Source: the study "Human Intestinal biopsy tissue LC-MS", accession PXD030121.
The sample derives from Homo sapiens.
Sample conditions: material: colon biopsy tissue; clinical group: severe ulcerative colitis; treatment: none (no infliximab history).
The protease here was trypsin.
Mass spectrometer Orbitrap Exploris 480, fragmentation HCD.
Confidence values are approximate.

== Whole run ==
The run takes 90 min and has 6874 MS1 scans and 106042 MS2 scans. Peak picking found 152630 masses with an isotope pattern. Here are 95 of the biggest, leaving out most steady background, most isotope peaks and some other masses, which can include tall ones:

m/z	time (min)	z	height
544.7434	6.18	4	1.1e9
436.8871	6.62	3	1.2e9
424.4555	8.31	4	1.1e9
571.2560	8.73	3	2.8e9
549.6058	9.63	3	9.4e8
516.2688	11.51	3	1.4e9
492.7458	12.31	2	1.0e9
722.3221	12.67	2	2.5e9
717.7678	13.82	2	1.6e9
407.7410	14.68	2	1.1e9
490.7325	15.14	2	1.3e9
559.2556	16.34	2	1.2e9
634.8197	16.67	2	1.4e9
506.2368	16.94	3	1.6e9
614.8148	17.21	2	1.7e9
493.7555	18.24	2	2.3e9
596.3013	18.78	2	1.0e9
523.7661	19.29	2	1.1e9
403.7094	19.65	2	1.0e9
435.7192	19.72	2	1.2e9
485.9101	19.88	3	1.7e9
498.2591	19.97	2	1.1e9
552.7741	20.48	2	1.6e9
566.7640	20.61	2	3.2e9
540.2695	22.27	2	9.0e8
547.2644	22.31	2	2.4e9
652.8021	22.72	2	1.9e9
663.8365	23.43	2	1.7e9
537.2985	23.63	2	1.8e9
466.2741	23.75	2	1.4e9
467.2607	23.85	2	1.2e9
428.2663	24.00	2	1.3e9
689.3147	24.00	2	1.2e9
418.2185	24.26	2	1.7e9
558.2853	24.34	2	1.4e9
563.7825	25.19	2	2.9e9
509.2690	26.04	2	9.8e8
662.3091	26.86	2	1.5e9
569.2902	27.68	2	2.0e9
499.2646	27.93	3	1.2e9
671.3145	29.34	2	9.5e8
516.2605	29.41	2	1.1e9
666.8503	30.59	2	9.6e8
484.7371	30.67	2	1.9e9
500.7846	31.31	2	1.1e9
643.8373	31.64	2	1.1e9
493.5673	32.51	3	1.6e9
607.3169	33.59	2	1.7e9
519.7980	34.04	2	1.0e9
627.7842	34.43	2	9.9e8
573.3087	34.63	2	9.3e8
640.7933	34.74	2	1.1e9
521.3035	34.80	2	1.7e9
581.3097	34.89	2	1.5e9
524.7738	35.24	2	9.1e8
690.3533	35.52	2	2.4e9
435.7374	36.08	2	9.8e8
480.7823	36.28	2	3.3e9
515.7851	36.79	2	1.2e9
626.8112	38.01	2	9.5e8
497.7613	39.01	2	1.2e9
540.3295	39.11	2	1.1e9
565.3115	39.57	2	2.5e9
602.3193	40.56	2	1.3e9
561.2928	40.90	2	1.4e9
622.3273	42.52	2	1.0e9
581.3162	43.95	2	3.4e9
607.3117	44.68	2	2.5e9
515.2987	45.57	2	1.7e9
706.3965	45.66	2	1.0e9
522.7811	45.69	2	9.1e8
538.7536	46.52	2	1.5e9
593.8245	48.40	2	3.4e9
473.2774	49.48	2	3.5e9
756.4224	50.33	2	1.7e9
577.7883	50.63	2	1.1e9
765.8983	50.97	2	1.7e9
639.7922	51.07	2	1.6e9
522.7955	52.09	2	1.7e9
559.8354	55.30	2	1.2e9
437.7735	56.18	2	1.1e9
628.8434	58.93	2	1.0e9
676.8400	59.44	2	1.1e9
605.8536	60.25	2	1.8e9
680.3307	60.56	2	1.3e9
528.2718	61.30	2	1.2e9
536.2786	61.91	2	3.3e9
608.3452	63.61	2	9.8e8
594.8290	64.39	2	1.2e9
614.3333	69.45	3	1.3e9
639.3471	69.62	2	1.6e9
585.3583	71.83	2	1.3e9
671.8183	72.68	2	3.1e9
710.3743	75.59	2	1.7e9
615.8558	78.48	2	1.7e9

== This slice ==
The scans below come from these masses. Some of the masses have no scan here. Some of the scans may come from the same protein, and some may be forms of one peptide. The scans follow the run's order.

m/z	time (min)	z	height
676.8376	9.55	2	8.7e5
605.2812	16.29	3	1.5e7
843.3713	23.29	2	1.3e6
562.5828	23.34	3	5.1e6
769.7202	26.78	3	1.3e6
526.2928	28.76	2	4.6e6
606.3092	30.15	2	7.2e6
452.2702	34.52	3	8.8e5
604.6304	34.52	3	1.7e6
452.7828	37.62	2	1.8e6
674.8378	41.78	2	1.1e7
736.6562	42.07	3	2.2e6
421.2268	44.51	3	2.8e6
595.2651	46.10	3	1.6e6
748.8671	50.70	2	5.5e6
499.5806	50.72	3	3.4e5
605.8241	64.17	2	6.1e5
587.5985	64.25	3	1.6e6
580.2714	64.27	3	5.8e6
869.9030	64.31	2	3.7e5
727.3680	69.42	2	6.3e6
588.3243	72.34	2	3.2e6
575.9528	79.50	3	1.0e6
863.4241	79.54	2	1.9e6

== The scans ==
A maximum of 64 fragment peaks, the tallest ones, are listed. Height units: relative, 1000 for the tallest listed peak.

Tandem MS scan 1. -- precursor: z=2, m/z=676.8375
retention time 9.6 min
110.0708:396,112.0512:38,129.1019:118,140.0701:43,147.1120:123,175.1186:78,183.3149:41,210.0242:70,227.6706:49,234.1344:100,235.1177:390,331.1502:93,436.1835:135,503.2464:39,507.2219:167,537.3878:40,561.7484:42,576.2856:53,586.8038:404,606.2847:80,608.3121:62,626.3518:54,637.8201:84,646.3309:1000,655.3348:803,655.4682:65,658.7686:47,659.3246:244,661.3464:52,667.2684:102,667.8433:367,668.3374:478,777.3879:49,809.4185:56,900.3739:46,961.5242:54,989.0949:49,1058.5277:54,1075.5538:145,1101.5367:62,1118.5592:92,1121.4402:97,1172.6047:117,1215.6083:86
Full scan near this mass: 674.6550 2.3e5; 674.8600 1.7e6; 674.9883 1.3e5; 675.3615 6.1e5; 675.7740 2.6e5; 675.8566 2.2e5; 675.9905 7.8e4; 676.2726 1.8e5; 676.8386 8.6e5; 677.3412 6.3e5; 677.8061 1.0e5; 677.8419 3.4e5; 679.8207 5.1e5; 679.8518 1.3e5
Proposed peptide: HPNNLK[Carbamyl]VAC[Carbamidomethyl]EK
Est. probability: 90%
Lower-ranked matches: none in contention
Explained peaks: immonium H = 110.0708, y1-H2O = 129.1019, y1 = 147.1120, b2 = 235.1177, b3-H2O = 331.1502, y3 = 436.1835, y4 = 507.2219, b5 = 576.2856, y5 = 606.2847, y10++ = 608.3121, y6 = 777.3879, y9-NH3 = 1101.5367, y9 = 1118.5592, y10 = 1215.6083

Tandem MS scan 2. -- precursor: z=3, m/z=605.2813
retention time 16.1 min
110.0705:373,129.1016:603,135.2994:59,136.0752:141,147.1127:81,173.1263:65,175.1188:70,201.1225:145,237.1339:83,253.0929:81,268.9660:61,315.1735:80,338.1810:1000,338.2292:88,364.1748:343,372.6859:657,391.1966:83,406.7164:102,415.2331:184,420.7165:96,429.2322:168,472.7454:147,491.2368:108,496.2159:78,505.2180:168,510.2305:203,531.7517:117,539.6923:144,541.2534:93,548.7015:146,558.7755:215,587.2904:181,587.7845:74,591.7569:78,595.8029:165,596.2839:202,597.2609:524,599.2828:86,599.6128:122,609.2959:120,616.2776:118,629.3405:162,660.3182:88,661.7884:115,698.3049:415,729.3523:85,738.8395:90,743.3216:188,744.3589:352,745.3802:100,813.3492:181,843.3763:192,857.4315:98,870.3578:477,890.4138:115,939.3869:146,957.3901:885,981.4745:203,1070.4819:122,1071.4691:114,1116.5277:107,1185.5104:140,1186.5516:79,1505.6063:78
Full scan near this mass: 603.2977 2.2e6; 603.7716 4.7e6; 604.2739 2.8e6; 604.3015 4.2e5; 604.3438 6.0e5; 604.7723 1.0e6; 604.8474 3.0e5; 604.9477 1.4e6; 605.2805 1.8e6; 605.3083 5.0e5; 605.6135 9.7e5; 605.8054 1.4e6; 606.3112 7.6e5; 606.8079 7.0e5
Proposed peptide: KSLYHDISGDTSGDYR
Est. probability: 99%
Lower-ranked matches: none in contention
Explained peaks: immonium H = 110.0705, immonium Y = 136.0752, y1 = 175.1188, int SL = 201.1225, int HD = 253.0929, b5++ = 315.1735, y2 = 338.1810, b6-NH3++ = 364.1748, b6++ = 372.6859, b7-NH3++ = 420.7165, b7++ = 429.2322, b8++ = 472.7454, y4 = 510.2305, b10++ = 558.7755, y5 = 597.2609, precursor-H2O+++ = 599.2828, precursor-NH3+++ = 599.6128, b11++ = 609.2959, b5 = 629.3405, y12++ = 661.7884, y6 = 698.3049, b14++ = 738.8395, y13++ = 743.3216, b6 = 744.3589, y7 = 813.3492, y15++ = 843.3763, y8 = 870.3578, y9-H2O = 939.3869, y9 = 957.3901, y10 = 1070.4819, b10 = 1116.5277, y11 = 1185.5104

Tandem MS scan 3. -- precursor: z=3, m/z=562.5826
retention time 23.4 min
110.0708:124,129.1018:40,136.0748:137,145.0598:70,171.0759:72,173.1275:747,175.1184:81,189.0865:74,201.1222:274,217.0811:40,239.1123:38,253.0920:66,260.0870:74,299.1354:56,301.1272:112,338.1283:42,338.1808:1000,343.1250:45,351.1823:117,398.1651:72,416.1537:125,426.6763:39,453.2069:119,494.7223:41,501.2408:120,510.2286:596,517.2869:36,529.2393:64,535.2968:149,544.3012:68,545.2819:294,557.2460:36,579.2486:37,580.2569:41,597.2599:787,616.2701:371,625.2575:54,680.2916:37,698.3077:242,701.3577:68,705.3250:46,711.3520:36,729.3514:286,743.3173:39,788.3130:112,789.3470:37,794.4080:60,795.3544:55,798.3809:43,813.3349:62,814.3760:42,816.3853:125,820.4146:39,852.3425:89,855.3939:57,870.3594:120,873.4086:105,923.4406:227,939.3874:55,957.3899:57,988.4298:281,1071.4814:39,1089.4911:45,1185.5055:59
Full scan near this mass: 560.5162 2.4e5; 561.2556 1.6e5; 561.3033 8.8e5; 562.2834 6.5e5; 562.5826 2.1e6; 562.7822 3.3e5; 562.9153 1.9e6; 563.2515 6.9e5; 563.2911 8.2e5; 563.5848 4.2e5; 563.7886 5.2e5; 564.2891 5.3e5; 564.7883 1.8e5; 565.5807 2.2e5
Relative to scan 2, this peptide measures about 128.10 Da lighter. Shared peaks include scan 2's y4, y5, y6, y7, y8, y9, y11 and y13++. Shifted by that mass, divided by the ion's charge: that scan's b5 to 501.2408 (b4 here), b6 to 616.2701 (b5 here), b10 to 988.4298 (b9 here), b10++ to 494.7223 (b9++ here).
Proposed peptide: SLYHDISGDTSGDYR
Est. probability: 99%
Lower-ranked matches: none in contention
Explained peaks: immonium H = 110.0708, immonium Y = 136.0748, int SG = 145.0598, int TS-H2O = 171.0759, a2 = 173.1275, y1 = 175.1184, int TS = 189.0865, b2 = 201.1222, int DT = 217.0811, int HD = 253.0920, int SGD = 260.0870, y5++ = 299.1354, int YH = 301.1272, y2 = 338.1808, y7-H2O++ = 398.1651, int YHD = 416.1537, y8-H2O++ = 426.6763, y3 = 453.2069, b9++ = 494.7223, b4 = 501.2408, y4 = 510.2286, int LYHD = 529.2393, y5-H2O = 579.2486, y5 = 597.2599, b5 = 616.2701, y6-H2O = 680.2916, y6 = 698.3077, a6 = 701.3577, b6-H2O = 711.3520, b6 = 729.3514, y13++ = 743.3173, b7-H2O = 798.3809, y7 = 813.3349, b7 = 816.3853, y8-H2O = 852.3425, b8-H2O = 855.3939, y8 = 870.3594, b8 = 873.4086, y9-H2O = 939.3874, y9 = 957.3899, b9 = 988.4298, b10-H2O = 1071.4814, b10 = 1089.4911, y11 = 1185.5055

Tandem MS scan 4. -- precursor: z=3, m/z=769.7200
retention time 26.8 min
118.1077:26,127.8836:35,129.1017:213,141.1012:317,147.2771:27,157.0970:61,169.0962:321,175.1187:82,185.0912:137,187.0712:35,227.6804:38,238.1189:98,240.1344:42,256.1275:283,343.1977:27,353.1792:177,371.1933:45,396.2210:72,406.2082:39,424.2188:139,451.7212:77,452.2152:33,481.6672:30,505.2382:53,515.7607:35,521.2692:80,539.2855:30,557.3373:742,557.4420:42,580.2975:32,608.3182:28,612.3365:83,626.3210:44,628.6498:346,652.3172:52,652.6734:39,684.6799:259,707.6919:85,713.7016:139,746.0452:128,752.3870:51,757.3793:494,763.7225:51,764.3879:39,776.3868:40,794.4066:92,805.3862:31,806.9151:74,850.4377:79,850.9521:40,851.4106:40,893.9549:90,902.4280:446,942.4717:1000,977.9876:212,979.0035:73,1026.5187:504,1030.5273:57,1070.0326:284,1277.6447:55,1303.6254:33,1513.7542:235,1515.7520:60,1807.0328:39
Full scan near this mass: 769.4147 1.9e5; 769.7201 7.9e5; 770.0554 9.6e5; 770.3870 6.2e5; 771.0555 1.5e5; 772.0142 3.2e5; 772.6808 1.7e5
Proposed peptide: APSPAPSSVPLGSEKPSNVSQDR
Est. probability: 99%
Lower-ranked matches: none in contention
Explained peaks: a2 = 141.1012, int PS-CO = 157.0970, b2 = 169.0962, y1 = 175.1187, int PS = 185.0912, b3-H2O = 238.1189, b3 = 256.1275, b4 = 353.1792, int PSSV = 371.1933, a5 = 396.2210, b5-H2O = 406.2082, b5 = 424.2188, y8++ = 451.7212, y4 = 505.2382, y9++ = 515.7607, b6 = 521.2692, int PAPSSV = 539.2855, y10++ = 580.2975, int PLGSEK = 612.3365, y12++ = 652.3172, y20+++ = 684.6799, y22+++ = 746.0452, y14++ = 757.3793, precursor-H2O+++ = 763.7225, b9-H2O = 776.3868, b9 = 794.4066, y7 = 805.3862, y15++ = 806.9151, y16++ = 850.4377, y17++ = 893.9549, y8 = 902.4280, y18++ = 942.4717, y19++ = 977.9876, y20++ = 1026.5187, y9 = 1030.5273, y21++ = 1070.0326, b14 = 1277.6447, y12 = 1303.6254, y14 = 1513.7542

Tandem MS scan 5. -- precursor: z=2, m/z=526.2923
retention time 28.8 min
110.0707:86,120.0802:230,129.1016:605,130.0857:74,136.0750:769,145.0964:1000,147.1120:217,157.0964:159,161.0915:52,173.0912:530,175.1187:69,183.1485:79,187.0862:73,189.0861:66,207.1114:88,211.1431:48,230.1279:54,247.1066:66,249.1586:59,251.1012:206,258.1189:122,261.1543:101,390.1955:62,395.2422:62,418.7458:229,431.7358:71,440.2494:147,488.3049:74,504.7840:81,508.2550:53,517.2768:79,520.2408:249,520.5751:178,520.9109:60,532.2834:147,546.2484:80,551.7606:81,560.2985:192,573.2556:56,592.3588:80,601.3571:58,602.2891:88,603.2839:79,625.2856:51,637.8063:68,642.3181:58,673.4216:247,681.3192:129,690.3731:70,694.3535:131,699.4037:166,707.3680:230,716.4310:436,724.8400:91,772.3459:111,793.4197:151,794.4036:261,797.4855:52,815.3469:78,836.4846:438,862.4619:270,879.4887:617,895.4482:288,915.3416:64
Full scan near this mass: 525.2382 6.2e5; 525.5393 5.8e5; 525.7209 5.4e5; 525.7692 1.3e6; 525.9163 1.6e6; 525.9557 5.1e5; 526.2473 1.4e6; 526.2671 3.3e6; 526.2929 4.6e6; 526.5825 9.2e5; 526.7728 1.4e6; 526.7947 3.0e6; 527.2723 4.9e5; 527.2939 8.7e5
Proposed peptide: TAYGK[Carbamyl]DLIK
Est. probability: 90%
Lower-ranked matches: none in contention
Explained peaks: y1-H2O = 129.1016, y1-NH3 = 130.0857, immonium Y = 136.0750, a2 = 145.0964, y1 = 147.1120, b2 = 173.0912, y7-NH3++ = 431.7358, y7++ = 440.2494, y4 = 488.3049, y6-NH3 = 699.4037, y6 = 716.4310, y7-NH3 = 862.4619, y7 = 879.4887

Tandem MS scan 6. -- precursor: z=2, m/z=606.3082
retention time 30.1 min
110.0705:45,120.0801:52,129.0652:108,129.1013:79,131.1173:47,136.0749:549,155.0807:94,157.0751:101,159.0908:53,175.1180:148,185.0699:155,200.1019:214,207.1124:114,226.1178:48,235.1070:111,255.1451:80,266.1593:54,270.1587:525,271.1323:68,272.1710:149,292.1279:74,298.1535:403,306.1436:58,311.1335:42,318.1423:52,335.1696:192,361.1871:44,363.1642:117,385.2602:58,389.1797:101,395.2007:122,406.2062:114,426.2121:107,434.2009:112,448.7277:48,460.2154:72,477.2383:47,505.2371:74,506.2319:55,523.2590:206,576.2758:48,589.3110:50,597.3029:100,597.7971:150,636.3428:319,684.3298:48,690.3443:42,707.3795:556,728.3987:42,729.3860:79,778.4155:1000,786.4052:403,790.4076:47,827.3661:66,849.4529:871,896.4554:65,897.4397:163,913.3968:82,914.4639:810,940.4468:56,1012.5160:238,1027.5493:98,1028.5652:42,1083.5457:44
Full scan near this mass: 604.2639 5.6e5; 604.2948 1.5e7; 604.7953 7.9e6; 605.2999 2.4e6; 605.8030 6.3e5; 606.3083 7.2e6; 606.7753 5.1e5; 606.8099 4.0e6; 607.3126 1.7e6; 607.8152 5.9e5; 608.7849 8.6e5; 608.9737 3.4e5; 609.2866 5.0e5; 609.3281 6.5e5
Proposed peptide: AGAYAAALQGYR
Est. probability: 99%
Lower-ranked matches: none in contention
Explained peaks: b2 = 129.0652, immonium Y = 136.0749, y1 = 175.1180, b3 = 200.1019, int AY-CO = 207.1124, int AY = 235.1070, int GAY = 292.1279, int AYA = 306.1436, a4 = 335.1696, b4 = 363.1642, y3 = 395.2007, a5 = 406.2062, b5 = 434.2009, b6 = 505.2371, y4-NH3 = 506.2319, y4 = 523.2590, b7 = 576.2758, precursor-H2O++ = 597.3029, precursor-NH3++ = 597.7971, y5 = 636.3428, y6 = 707.3795, y7 = 778.4155, y8 = 849.4529, y9 = 1012.5160, y10 = 1083.5457

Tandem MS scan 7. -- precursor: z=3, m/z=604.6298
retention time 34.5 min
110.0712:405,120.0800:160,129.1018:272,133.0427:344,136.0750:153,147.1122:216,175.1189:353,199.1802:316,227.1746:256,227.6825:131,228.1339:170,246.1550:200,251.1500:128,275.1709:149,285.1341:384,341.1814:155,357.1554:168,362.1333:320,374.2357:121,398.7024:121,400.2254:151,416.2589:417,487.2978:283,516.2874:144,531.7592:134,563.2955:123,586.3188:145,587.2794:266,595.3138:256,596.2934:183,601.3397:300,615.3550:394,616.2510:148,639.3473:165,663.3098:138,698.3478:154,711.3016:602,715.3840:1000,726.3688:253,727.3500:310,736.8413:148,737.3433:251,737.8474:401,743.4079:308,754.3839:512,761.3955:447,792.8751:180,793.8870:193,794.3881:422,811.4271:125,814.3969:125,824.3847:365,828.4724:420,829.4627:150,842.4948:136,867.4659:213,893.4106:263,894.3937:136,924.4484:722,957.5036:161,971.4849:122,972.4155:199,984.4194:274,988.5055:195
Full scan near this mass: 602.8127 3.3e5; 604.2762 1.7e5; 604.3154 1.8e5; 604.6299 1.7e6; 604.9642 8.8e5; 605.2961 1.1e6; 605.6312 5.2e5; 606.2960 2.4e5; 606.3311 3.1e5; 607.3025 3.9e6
Proposed peptide: SQHSGVDIC[Carbamidomethyl]INNAGLAR
Est. probability: 99%
Lower-ranked matches: none in contention
Explained peaks: immonium H = 110.0712, immonium C(cam) = 133.0427, y1 = 175.1189, y2 = 246.1550, y4 = 416.2589, y5 = 487.2978, y6 = 601.3397, b12++ = 663.3098, y7-NH3 = 698.3478, b7 = 711.3016, y7 = 715.3840, y8-NH3 = 811.4271, b8 = 824.3847, y8 = 828.4724, y9-NH3 = 971.4849, b9 = 984.4194, y9 = 988.5055

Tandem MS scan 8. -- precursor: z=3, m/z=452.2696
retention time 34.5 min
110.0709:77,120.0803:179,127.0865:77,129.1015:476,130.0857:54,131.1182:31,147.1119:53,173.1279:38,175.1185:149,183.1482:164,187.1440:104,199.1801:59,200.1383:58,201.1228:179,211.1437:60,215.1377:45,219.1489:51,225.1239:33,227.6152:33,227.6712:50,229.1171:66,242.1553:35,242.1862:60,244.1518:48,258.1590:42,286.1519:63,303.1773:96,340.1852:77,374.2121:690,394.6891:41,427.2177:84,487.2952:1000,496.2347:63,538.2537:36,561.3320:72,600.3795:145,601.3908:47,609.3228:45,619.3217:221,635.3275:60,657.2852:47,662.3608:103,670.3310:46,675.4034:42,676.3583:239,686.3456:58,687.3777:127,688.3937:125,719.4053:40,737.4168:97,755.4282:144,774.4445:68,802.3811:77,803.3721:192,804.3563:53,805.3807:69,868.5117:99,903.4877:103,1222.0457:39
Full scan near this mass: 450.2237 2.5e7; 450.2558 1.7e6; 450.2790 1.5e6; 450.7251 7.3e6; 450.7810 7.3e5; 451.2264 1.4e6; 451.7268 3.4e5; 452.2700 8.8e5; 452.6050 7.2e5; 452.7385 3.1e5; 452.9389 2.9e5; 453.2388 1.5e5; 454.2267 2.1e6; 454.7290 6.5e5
Proposed peptide: LKPIESSILAQR
Est. probability: 98%
Lower-ranked matches: none in contention
Explained peaks: int SI-CO = 173.1279, y1 = 175.1185, int PI-CO = 183.1482, int SI = 201.1228, int PI = 211.1437, b2 = 242.1862, y4++ = 244.1518, y2-NH3 = 286.1519, y2 = 303.1773, int PIE = 340.1852, y3 = 374.2121, int PIES = 427.2177, y4 = 487.2952, y5 = 600.3795, b7-H2O = 737.4168, b7 = 755.4282, y7 = 774.4445, b8 = 868.5117, y8 = 903.4877

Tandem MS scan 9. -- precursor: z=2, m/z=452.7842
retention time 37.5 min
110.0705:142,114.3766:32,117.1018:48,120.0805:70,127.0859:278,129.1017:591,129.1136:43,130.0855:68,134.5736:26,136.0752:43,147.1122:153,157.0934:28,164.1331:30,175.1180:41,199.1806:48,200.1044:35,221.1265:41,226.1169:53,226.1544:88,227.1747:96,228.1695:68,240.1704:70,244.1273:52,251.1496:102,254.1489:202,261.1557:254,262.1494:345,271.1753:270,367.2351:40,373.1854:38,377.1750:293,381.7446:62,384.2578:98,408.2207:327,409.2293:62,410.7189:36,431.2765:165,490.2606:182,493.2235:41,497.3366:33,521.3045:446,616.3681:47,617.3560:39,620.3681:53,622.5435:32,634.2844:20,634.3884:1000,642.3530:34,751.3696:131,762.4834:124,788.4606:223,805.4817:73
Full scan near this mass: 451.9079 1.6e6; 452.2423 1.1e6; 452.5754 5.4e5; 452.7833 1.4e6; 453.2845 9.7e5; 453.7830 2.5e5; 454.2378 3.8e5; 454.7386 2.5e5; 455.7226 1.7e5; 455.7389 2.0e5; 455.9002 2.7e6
Proposed peptide: KAAIVFQK
Est. probability: 65%
Lower-ranked matches: none in contention
Explained peaks: immonium F = 120.0805, y1-H2O = 129.1017, y1-NH3 = 130.0855, y1 = 147.1122, b3-NH3 = 254.1489, y4++ = 261.1557, b3 = 271.1753, b4-NH3 = 367.2351, b4 = 384.2578, y4 = 521.3045, y5-NH3 = 617.3560, y5 = 634.3884

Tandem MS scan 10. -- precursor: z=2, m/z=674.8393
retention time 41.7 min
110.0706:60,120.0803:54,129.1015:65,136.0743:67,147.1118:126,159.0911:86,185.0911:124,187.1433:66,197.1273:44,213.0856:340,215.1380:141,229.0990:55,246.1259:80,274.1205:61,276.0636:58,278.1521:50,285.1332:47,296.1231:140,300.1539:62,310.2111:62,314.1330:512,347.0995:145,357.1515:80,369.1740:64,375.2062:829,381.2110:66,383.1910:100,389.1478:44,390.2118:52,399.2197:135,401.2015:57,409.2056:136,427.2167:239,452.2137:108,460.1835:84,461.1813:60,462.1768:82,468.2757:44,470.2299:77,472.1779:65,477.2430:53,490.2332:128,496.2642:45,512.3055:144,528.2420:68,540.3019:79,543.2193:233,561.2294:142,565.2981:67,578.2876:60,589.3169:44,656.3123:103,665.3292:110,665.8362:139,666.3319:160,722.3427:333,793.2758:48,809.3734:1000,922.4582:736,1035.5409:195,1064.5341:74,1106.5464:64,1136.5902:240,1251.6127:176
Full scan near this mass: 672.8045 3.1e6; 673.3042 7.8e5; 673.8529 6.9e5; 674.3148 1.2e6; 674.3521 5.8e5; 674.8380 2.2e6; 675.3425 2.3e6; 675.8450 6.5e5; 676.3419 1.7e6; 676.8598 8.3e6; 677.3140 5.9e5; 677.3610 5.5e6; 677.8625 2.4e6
Proposed peptide: PDTLLSGSTSGWK
Est. probability: 99%
Lower-ranked matches: none in contention
Explained peaks: y1-H2O = 129.1015, y1 = 147.1118, immonium W = 159.0911, a2 = 185.0911, int TL-CO = 187.1433, int TL-H2O = 197.1273, b2 = 213.0856, int TL = 215.1380, b3-H2O = 296.1231, b3 = 314.1330, y3 = 390.2118, a4 = 399.2197, b4-H2O = 409.2056, b4 = 427.2167, y4 = 477.2430, a5 = 512.3055, b5 = 540.3019, y5 = 578.2876, precursor-H2O++ = 665.8362, precursor-H2O++ 13C = 666.3319, y7 = 722.3427, y8 = 809.3734, y9 = 922.4582, y10 = 1035.5409, y11 = 1136.5902, y12 = 1251.6127

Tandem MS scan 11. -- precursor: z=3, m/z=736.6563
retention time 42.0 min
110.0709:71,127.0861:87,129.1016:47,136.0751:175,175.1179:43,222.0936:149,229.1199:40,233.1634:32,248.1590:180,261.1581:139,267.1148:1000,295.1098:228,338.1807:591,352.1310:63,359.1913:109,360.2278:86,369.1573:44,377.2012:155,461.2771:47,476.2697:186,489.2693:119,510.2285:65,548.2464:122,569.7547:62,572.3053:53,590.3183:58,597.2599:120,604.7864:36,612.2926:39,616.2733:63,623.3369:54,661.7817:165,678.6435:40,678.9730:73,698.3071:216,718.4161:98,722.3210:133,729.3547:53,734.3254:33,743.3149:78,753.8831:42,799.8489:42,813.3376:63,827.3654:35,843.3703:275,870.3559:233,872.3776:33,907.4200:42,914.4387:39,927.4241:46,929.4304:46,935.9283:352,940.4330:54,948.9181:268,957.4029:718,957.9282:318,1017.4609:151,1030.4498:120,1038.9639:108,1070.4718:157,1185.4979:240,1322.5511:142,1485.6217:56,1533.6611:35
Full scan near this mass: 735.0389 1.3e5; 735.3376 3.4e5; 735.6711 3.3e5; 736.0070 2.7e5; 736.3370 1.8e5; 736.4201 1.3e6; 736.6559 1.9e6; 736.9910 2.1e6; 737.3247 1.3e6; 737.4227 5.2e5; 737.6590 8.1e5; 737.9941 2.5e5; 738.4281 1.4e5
Against scan 2, the neutral mass is about 394.12 Da heavier. The peaks in common include that scan's y6, y7, y8, y10, y11, y12++, y13++ and y15++. Shifted by that mass, divided by the ion's charge: that scan's b6++ to 569.7547 (b9++ here).
Proposed peptide: MYGK[Carbamyl]SLYHDISGDTSGDYR
Est. probability: 85%
Lower-ranked matches: none in contention
Explained peaks: immonium H = 110.0709, immonium Y = 136.0751, y1 = 175.1179, a2 = 267.1148, b2 = 295.1098, y2 = 338.1807, b3 = 352.1310, y4 = 510.2285, b9++ = 569.7547, y5 = 597.2599, y12++ = 661.7817, y6 = 698.3071, y13++ = 743.3149, y14++ = 799.8489, y7 = 813.3376, y15++ = 843.3703, y8 = 870.3559, y17-NH3++ = 948.9181, y18-NH3++ = 1030.4498, y18++ = 1038.9639, y10 = 1070.4718, y11 = 1185.4979, y12 = 1322.5511, y13 = 1485.6217

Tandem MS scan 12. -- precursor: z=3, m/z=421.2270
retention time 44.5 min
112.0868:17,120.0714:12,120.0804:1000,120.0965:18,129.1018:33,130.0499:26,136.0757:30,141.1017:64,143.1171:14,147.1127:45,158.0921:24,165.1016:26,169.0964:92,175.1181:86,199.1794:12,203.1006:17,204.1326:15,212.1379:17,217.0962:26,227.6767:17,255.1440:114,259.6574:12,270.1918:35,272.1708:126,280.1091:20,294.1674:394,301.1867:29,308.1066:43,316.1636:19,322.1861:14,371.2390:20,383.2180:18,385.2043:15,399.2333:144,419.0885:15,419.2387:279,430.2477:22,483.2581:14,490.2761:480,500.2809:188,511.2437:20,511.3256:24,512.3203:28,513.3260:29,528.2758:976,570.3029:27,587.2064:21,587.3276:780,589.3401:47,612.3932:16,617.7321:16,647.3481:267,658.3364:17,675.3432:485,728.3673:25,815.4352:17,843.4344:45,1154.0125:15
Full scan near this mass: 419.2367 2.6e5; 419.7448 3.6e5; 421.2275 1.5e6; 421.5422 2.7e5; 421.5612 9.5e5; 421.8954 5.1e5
Proposed peptide: RLEEFPAFPR
Est. probability: 99%
Lower-ranked matches: none in contention
Explained peaks: immonium R-NH3 = 112.0868, immonium F = 120.0804, int PA-CO = 141.1017, y1-NH3 = 158.0921, int PA = 169.0964, y1 = 175.1181, y2-NH3 = 255.1440, b2 = 270.1918, y2 = 272.1708, y5++ = 294.1674, int FPA = 316.1636, a3 = 371.2390, b3 = 399.2333, y3 = 419.2387, y4 = 490.2761, a4 = 500.2809, b4-NH3 = 511.2437, b4 = 528.2758, y5-NH3 = 570.3029, y5 = 587.3276, a5 = 647.3481, b5 = 675.3432, a7 = 815.4352, b7 = 843.4344

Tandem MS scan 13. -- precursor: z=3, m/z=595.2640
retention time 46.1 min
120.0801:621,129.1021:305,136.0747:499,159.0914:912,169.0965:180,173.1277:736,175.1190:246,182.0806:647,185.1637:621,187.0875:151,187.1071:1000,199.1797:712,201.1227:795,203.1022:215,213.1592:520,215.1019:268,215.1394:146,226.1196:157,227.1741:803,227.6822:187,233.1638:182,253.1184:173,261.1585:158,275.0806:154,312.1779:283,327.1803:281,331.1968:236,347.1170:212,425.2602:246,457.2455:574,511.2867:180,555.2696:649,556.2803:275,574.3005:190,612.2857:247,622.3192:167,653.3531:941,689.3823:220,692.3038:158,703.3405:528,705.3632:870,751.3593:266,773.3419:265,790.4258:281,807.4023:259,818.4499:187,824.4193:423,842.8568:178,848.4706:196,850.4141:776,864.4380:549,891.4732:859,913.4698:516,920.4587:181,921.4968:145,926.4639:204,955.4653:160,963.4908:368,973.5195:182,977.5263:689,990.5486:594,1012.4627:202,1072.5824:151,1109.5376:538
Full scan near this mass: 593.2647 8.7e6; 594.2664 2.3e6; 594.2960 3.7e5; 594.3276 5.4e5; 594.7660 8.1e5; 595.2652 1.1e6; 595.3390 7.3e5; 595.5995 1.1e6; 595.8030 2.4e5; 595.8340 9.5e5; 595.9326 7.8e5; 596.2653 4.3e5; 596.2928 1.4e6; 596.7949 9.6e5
Proposed peptide: VDWC[Carbamidomethyl]NPGMGNPMIHR
Est. probability: 99%
Lower-ranked matches: none in contention
Explained peaks: immonium W = 159.0914, y1 = 175.1190, a2 = 187.1071, b2 = 215.1019, y2 = 312.1779, y5++ = 327.1803, y3 = 425.2602, y10++ = 555.2696, y11++ = 612.2857, y5 = 653.3531, y12++ = 692.3038, y7-NH3 = 807.4023, y7 = 824.4193, y14++ = 842.8568, y8 = 955.4653, y9 = 1012.4627, y10 = 1109.5376

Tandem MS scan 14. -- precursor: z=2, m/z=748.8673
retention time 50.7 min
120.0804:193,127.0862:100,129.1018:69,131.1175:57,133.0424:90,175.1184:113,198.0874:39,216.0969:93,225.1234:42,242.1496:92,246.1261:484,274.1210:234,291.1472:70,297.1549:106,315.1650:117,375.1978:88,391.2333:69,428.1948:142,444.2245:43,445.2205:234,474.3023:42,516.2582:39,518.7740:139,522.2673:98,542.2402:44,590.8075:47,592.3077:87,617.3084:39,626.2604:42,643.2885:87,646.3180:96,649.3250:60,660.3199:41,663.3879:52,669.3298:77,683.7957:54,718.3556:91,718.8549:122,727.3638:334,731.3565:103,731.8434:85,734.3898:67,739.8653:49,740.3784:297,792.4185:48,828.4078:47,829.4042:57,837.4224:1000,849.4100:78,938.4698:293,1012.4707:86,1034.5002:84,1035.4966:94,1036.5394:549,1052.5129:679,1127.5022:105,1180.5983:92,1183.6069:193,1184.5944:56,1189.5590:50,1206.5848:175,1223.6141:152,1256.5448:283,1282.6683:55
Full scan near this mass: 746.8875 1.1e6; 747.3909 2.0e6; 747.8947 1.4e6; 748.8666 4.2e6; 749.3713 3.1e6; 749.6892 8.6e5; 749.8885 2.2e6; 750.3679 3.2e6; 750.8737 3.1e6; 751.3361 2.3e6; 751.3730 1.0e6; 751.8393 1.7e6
Proposed peptide: C[Carbamidomethyl]LK[Carbamyl]NTPAFFAER
Est. probability: 90%
Lower-ranked matches: none in contention
Explained peaks: immonium F = 120.0804, a1 = 133.0424, y1 = 175.1184, int NT-H2O = 198.0874, int NT = 216.0969, a2 = 246.1261, b2 = 274.1210, y3 = 375.1978, b3-NH3 = 428.1948, b3 = 445.2205, y4 = 522.2673, b4-NH3 = 542.2402, b5-NH3 = 643.2885, y5 = 669.3298, precursor-H2O++ = 739.8653, b7 = 828.4078, y7 = 837.4224, y8 = 938.4698, y9-H2O = 1034.5002, y9-H2O 13C = 1035.4966, y9 = 1052.5129, y10-NH3 = 1206.5848, y10 = 1223.6141

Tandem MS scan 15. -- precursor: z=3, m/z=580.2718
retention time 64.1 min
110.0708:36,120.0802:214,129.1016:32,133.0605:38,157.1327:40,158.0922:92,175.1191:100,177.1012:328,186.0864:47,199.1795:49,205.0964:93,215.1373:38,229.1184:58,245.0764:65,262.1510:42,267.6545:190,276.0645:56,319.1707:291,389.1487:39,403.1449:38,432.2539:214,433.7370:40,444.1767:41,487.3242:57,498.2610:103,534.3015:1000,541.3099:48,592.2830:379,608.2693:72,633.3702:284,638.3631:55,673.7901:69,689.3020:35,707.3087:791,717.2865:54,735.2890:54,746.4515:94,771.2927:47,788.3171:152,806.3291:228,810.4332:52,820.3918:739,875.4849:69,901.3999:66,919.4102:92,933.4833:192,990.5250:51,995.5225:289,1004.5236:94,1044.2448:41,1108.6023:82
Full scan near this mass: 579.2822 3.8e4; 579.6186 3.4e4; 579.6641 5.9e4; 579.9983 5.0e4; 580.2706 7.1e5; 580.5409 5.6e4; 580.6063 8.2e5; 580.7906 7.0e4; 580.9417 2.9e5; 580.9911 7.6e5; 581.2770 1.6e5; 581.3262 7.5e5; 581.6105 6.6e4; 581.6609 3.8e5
Proposed peptide: GFGTDEQAIIDC[Carbamidomethyl]LGSR
Est. probability: 99%
Lower-ranked matches: none in contention
Explained peaks: immonium F = 120.0802, y1-NH3 = 158.0922, y1 = 175.1191, a2 = 177.1012, b2 = 205.0964, int ID = 229.1184, int DE = 245.0764, y2 = 262.1510, int DC[Carbamidomethyl] = 276.0645, y3 = 319.1707, int IDC[Carbamidomethyl] = 389.1487, int GTDE = 403.1449, y4 = 432.2539, y5 = 592.2830, y6-H2O = 689.3020, y6 = 707.3087, b7-H2O = 717.2865, b7 = 735.2890, b8-H2O = 788.3171, b8 = 806.3291, y7 = 820.3918, b9-H2O = 901.3999, b9 = 919.4102, y8 = 933.4833, y9 = 1004.5236

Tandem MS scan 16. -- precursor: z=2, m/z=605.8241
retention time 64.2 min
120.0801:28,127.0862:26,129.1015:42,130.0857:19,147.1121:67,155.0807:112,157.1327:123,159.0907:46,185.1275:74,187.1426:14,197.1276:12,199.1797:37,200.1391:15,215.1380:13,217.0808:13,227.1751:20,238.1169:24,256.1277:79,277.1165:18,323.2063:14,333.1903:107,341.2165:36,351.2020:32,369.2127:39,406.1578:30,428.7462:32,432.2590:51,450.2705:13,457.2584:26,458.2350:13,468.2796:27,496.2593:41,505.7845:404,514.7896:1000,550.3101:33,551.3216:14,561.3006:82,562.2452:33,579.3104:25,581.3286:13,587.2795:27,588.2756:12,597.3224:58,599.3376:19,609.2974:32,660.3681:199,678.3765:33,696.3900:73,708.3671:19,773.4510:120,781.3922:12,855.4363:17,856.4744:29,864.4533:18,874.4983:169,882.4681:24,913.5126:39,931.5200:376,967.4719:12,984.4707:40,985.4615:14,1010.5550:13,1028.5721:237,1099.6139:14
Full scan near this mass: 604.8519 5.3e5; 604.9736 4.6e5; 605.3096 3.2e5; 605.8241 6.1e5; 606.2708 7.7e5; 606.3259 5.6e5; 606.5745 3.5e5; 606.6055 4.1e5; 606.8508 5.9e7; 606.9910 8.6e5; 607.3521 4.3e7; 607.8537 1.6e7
Proposed peptide: LLEFVGFSGNK
Est. probability: 90%
Lower-ranked matches: none in contention
Explained peaks: immonium F = 120.0801, y1-H2O = 129.1015, y1-NH3 = 130.0857, y1 = 147.1121, a2 = 199.1797, b2 = 227.1751, y6 = 609.2974, y7 = 708.3671, y8 = 855.4363, y9 = 984.4707

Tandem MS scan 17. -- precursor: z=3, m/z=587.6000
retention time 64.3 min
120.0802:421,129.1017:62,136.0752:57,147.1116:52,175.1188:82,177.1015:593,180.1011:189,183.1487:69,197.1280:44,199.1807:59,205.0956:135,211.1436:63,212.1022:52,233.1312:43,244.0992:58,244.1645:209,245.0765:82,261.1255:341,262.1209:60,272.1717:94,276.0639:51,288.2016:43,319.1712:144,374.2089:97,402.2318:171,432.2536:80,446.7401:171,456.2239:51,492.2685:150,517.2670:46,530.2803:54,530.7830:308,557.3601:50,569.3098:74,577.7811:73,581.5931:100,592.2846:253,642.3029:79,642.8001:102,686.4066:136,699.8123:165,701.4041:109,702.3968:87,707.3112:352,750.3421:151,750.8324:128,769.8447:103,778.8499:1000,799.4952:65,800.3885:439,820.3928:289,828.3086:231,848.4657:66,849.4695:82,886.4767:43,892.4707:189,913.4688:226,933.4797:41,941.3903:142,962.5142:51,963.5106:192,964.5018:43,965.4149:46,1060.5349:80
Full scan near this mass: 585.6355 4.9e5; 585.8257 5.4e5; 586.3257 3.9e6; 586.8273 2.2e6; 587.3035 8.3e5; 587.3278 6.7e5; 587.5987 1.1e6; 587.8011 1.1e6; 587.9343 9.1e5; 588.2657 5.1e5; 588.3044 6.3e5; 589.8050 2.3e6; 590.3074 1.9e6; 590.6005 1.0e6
Compared with scan 15, this peptide measures about 21.98 Da heavier. The peaks in common include scan 15's b2, y1, y3, y4, y5, y6, y7 and y8. Moved by the same mass: scan 15's b8 to 828.3086, b9 to 941.3903.
Proposed peptide: GFGTDEQAIIDC[Carbamidomethyl]LGSR, carrying a sodium ion in place of a proton (+21.982 Da) at an undetermined site
Est. probability: 90%
Lower-ranked matches: none in contention
Explained peaks: immonium F = 120.0802, y1 = 175.1188, a2 = 177.1015, b2 = 205.0956, b3 = 262.1209, int DC[Carbamidomethyl] = 276.0639, y3 = 319.1712, y4 = 432.2536, precursor-H2O+++ = 581.5931, y5 = 592.2846, y11++ = 642.3029, y11++ 13C = 642.8001, y12++ = 699.8123, y6 = 707.3112, y13++ = 750.3421, y14-H2O++ = 769.8447, y14++ = 778.8499, y7 = 820.3928, b8 = 828.3086, y8 = 933.4797, b9 = 941.3903

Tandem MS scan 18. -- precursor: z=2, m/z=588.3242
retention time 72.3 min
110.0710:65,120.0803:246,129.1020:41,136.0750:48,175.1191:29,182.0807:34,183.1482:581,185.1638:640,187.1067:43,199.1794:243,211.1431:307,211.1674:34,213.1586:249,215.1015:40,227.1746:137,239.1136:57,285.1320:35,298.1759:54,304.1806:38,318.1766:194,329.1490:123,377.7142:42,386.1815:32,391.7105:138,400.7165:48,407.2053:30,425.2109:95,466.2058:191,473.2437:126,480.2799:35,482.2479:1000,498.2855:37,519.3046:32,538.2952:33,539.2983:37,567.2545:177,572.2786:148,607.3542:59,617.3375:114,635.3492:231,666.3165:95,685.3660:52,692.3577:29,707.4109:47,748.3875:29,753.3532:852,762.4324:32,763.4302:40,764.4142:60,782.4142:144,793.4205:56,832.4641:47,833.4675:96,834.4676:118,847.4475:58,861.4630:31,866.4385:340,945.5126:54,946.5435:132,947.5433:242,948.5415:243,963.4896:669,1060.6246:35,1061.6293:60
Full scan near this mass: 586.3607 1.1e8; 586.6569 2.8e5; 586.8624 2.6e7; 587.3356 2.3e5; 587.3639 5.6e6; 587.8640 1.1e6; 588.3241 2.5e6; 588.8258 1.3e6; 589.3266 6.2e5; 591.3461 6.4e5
Proposed peptide: VLPLSVTHFY
Est. probability: 99%
Lower-ranked matches: none in contention
Explained peaks: immonium H = 110.0710, immonium F = 120.0803, immonium Y = 136.0750, y1 = 182.0807, int LP-CO = 183.1482, a2 = 185.1638, int SV = 187.1067, int LP = 211.1431, b2 = 213.1586, int TH = 239.1136, int HF = 285.1320, int PLS = 298.1759, y2 = 329.1490, int THF = 386.1815, int SVTH = 425.2109, y3 = 466.2058, y8-H2O++ = 473.2437, y8++ = 482.2479, y4 = 567.2545, int PLSVTH = 635.3492, y5 = 666.3165, y6 = 753.3532, y7 = 866.4385, y8 = 963.4896

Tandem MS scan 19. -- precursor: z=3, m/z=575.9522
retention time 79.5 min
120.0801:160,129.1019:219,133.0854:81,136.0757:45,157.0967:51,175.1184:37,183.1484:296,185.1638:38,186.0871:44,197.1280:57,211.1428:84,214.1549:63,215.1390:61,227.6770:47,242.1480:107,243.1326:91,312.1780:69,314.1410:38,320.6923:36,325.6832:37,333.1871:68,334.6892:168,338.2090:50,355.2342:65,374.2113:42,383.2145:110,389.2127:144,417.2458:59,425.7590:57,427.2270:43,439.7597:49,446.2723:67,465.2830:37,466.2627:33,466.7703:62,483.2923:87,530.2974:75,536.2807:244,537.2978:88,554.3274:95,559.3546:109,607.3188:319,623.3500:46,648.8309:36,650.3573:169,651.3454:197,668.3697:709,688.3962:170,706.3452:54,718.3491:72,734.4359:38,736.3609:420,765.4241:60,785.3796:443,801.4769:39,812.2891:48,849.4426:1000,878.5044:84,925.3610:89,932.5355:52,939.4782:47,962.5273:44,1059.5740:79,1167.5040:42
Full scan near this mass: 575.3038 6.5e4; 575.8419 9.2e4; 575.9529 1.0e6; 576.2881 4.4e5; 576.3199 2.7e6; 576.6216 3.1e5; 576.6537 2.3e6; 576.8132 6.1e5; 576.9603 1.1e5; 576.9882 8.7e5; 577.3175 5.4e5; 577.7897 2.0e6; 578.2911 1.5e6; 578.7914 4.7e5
Proposed peptide: GVGTDEAC[Carbamidomethyl]LIEILASR, carrying a sodium ion in place of a proton (+21.982 Da) at an undetermined site
Est. probability: 90%
Lower-ranked matches: none in contention
Explained peaks: a2 = 129.1019, b2 = 157.0967, y1 = 175.1184, y3 = 333.1871, y4 = 446.2723, y5 = 559.3546, y11++ = 648.8309, y6 = 688.3962, y12++ = 706.3452, y14++ = 785.3796, y7 = 801.4769, b8 = 812.2891, b9 = 925.3610

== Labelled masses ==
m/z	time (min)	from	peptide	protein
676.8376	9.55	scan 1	HPNNLK[Carbamyl]VAC[Carbamidomethyl]EK	PDXK
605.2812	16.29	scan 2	KSLYHDISGDTSGDYR	ANXA11
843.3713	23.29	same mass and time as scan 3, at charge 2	SLYHDISGDTSGDYR	ANXA11
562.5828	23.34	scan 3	SLYHDISGDTSGDYR	ANXA11
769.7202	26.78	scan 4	APSPAPSSVPLGSEKPSNVSQDR	ANKRD17
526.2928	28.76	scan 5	TAYGK[Carbamyl]DLIK	ANXA11
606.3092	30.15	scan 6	AGAYAAALQGYR	SNX15
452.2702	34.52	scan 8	LKPIESSILAQR	RPS6KA1
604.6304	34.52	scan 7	SQHSGVDIC[Carbamidomethyl]INNAGLAR	DHRS11
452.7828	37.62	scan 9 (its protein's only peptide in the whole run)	KAAIVFQK (uncertain)	MYO10, if the peptide is right (rests on one peptide)
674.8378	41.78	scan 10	PDTLLSGSTSGWK	DHRS11
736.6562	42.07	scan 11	MYGK[Carbamyl]SLYHDISGDTSGDYR	ANXA11
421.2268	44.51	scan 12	RLEEFPAFPR	SNX15
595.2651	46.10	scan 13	VDWC[Carbamidomethyl]NPGMGNPMIHR	ANKRD17
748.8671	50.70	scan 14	C[Carbamidomethyl]LK[Carbamyl]NTPAFFAER	ANXA11
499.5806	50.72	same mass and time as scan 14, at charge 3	C[Carbamidomethyl]LK[Carbamyl]NTPAFFAER	ANXA11
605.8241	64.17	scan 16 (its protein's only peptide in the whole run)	LLEFVGFSGNK	TTC39A (rests on one peptide)
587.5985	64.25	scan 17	GFGTDEQAIIDC[Carbamidomethyl]LGSR, carrying a sodium ion in place of a proton (+21.982 Da) at an undetermined site	ANXA11
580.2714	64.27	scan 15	GFGTDEQAIIDC[Carbamidomethyl]LGSR	ANXA11
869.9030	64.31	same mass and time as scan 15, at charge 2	GFGTDEQAIIDC[Carbamidomethyl]LGSR	ANXA11
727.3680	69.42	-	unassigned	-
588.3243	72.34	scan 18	VLPLSVTHFY	DHRS11
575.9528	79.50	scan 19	GVGTDEAC[Carbamidomethyl]LIEILASR, carrying a sodium ion in place of a proton (+21.982 Da) at an undetermined site	ANXA11
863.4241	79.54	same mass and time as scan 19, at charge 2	GVGTDEAC[Carbamidomethyl]LIEILASR plus a sodium ion in place of a proton (+21.982 Da), site not determined	ANXA11

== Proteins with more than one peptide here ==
- Scans 2, 3, 5, 11, 14, 15, 17 and 19: 7 peptides of Annexin A11 (ANXA11, P50995). These scans cover residues 215-230, 244-252, 287-302, 428-439 and 476-494 of its 505 residues.
- Scans 4 and 13: 2 peptides of Ankyrin repeat domain-containing protein 17 (ANKRD17, O75179). These scans cover residues 2399-2421 and 2472-2486 of its 2603 residues.
- Scans 6 and 12: 2 peptides of Sorting nexin-15 (SNX15, Q9NRS6). These scans cover residues 72-81 and 285-296 of its 342 residues.
- Scans 7, 10 and 18: 3 peptides of Dehydrogenase/reductase SDR family member 11 (DHRS11, Q6UWP2). These scans cover residues 86-115 and 157-166 of its 260 residues.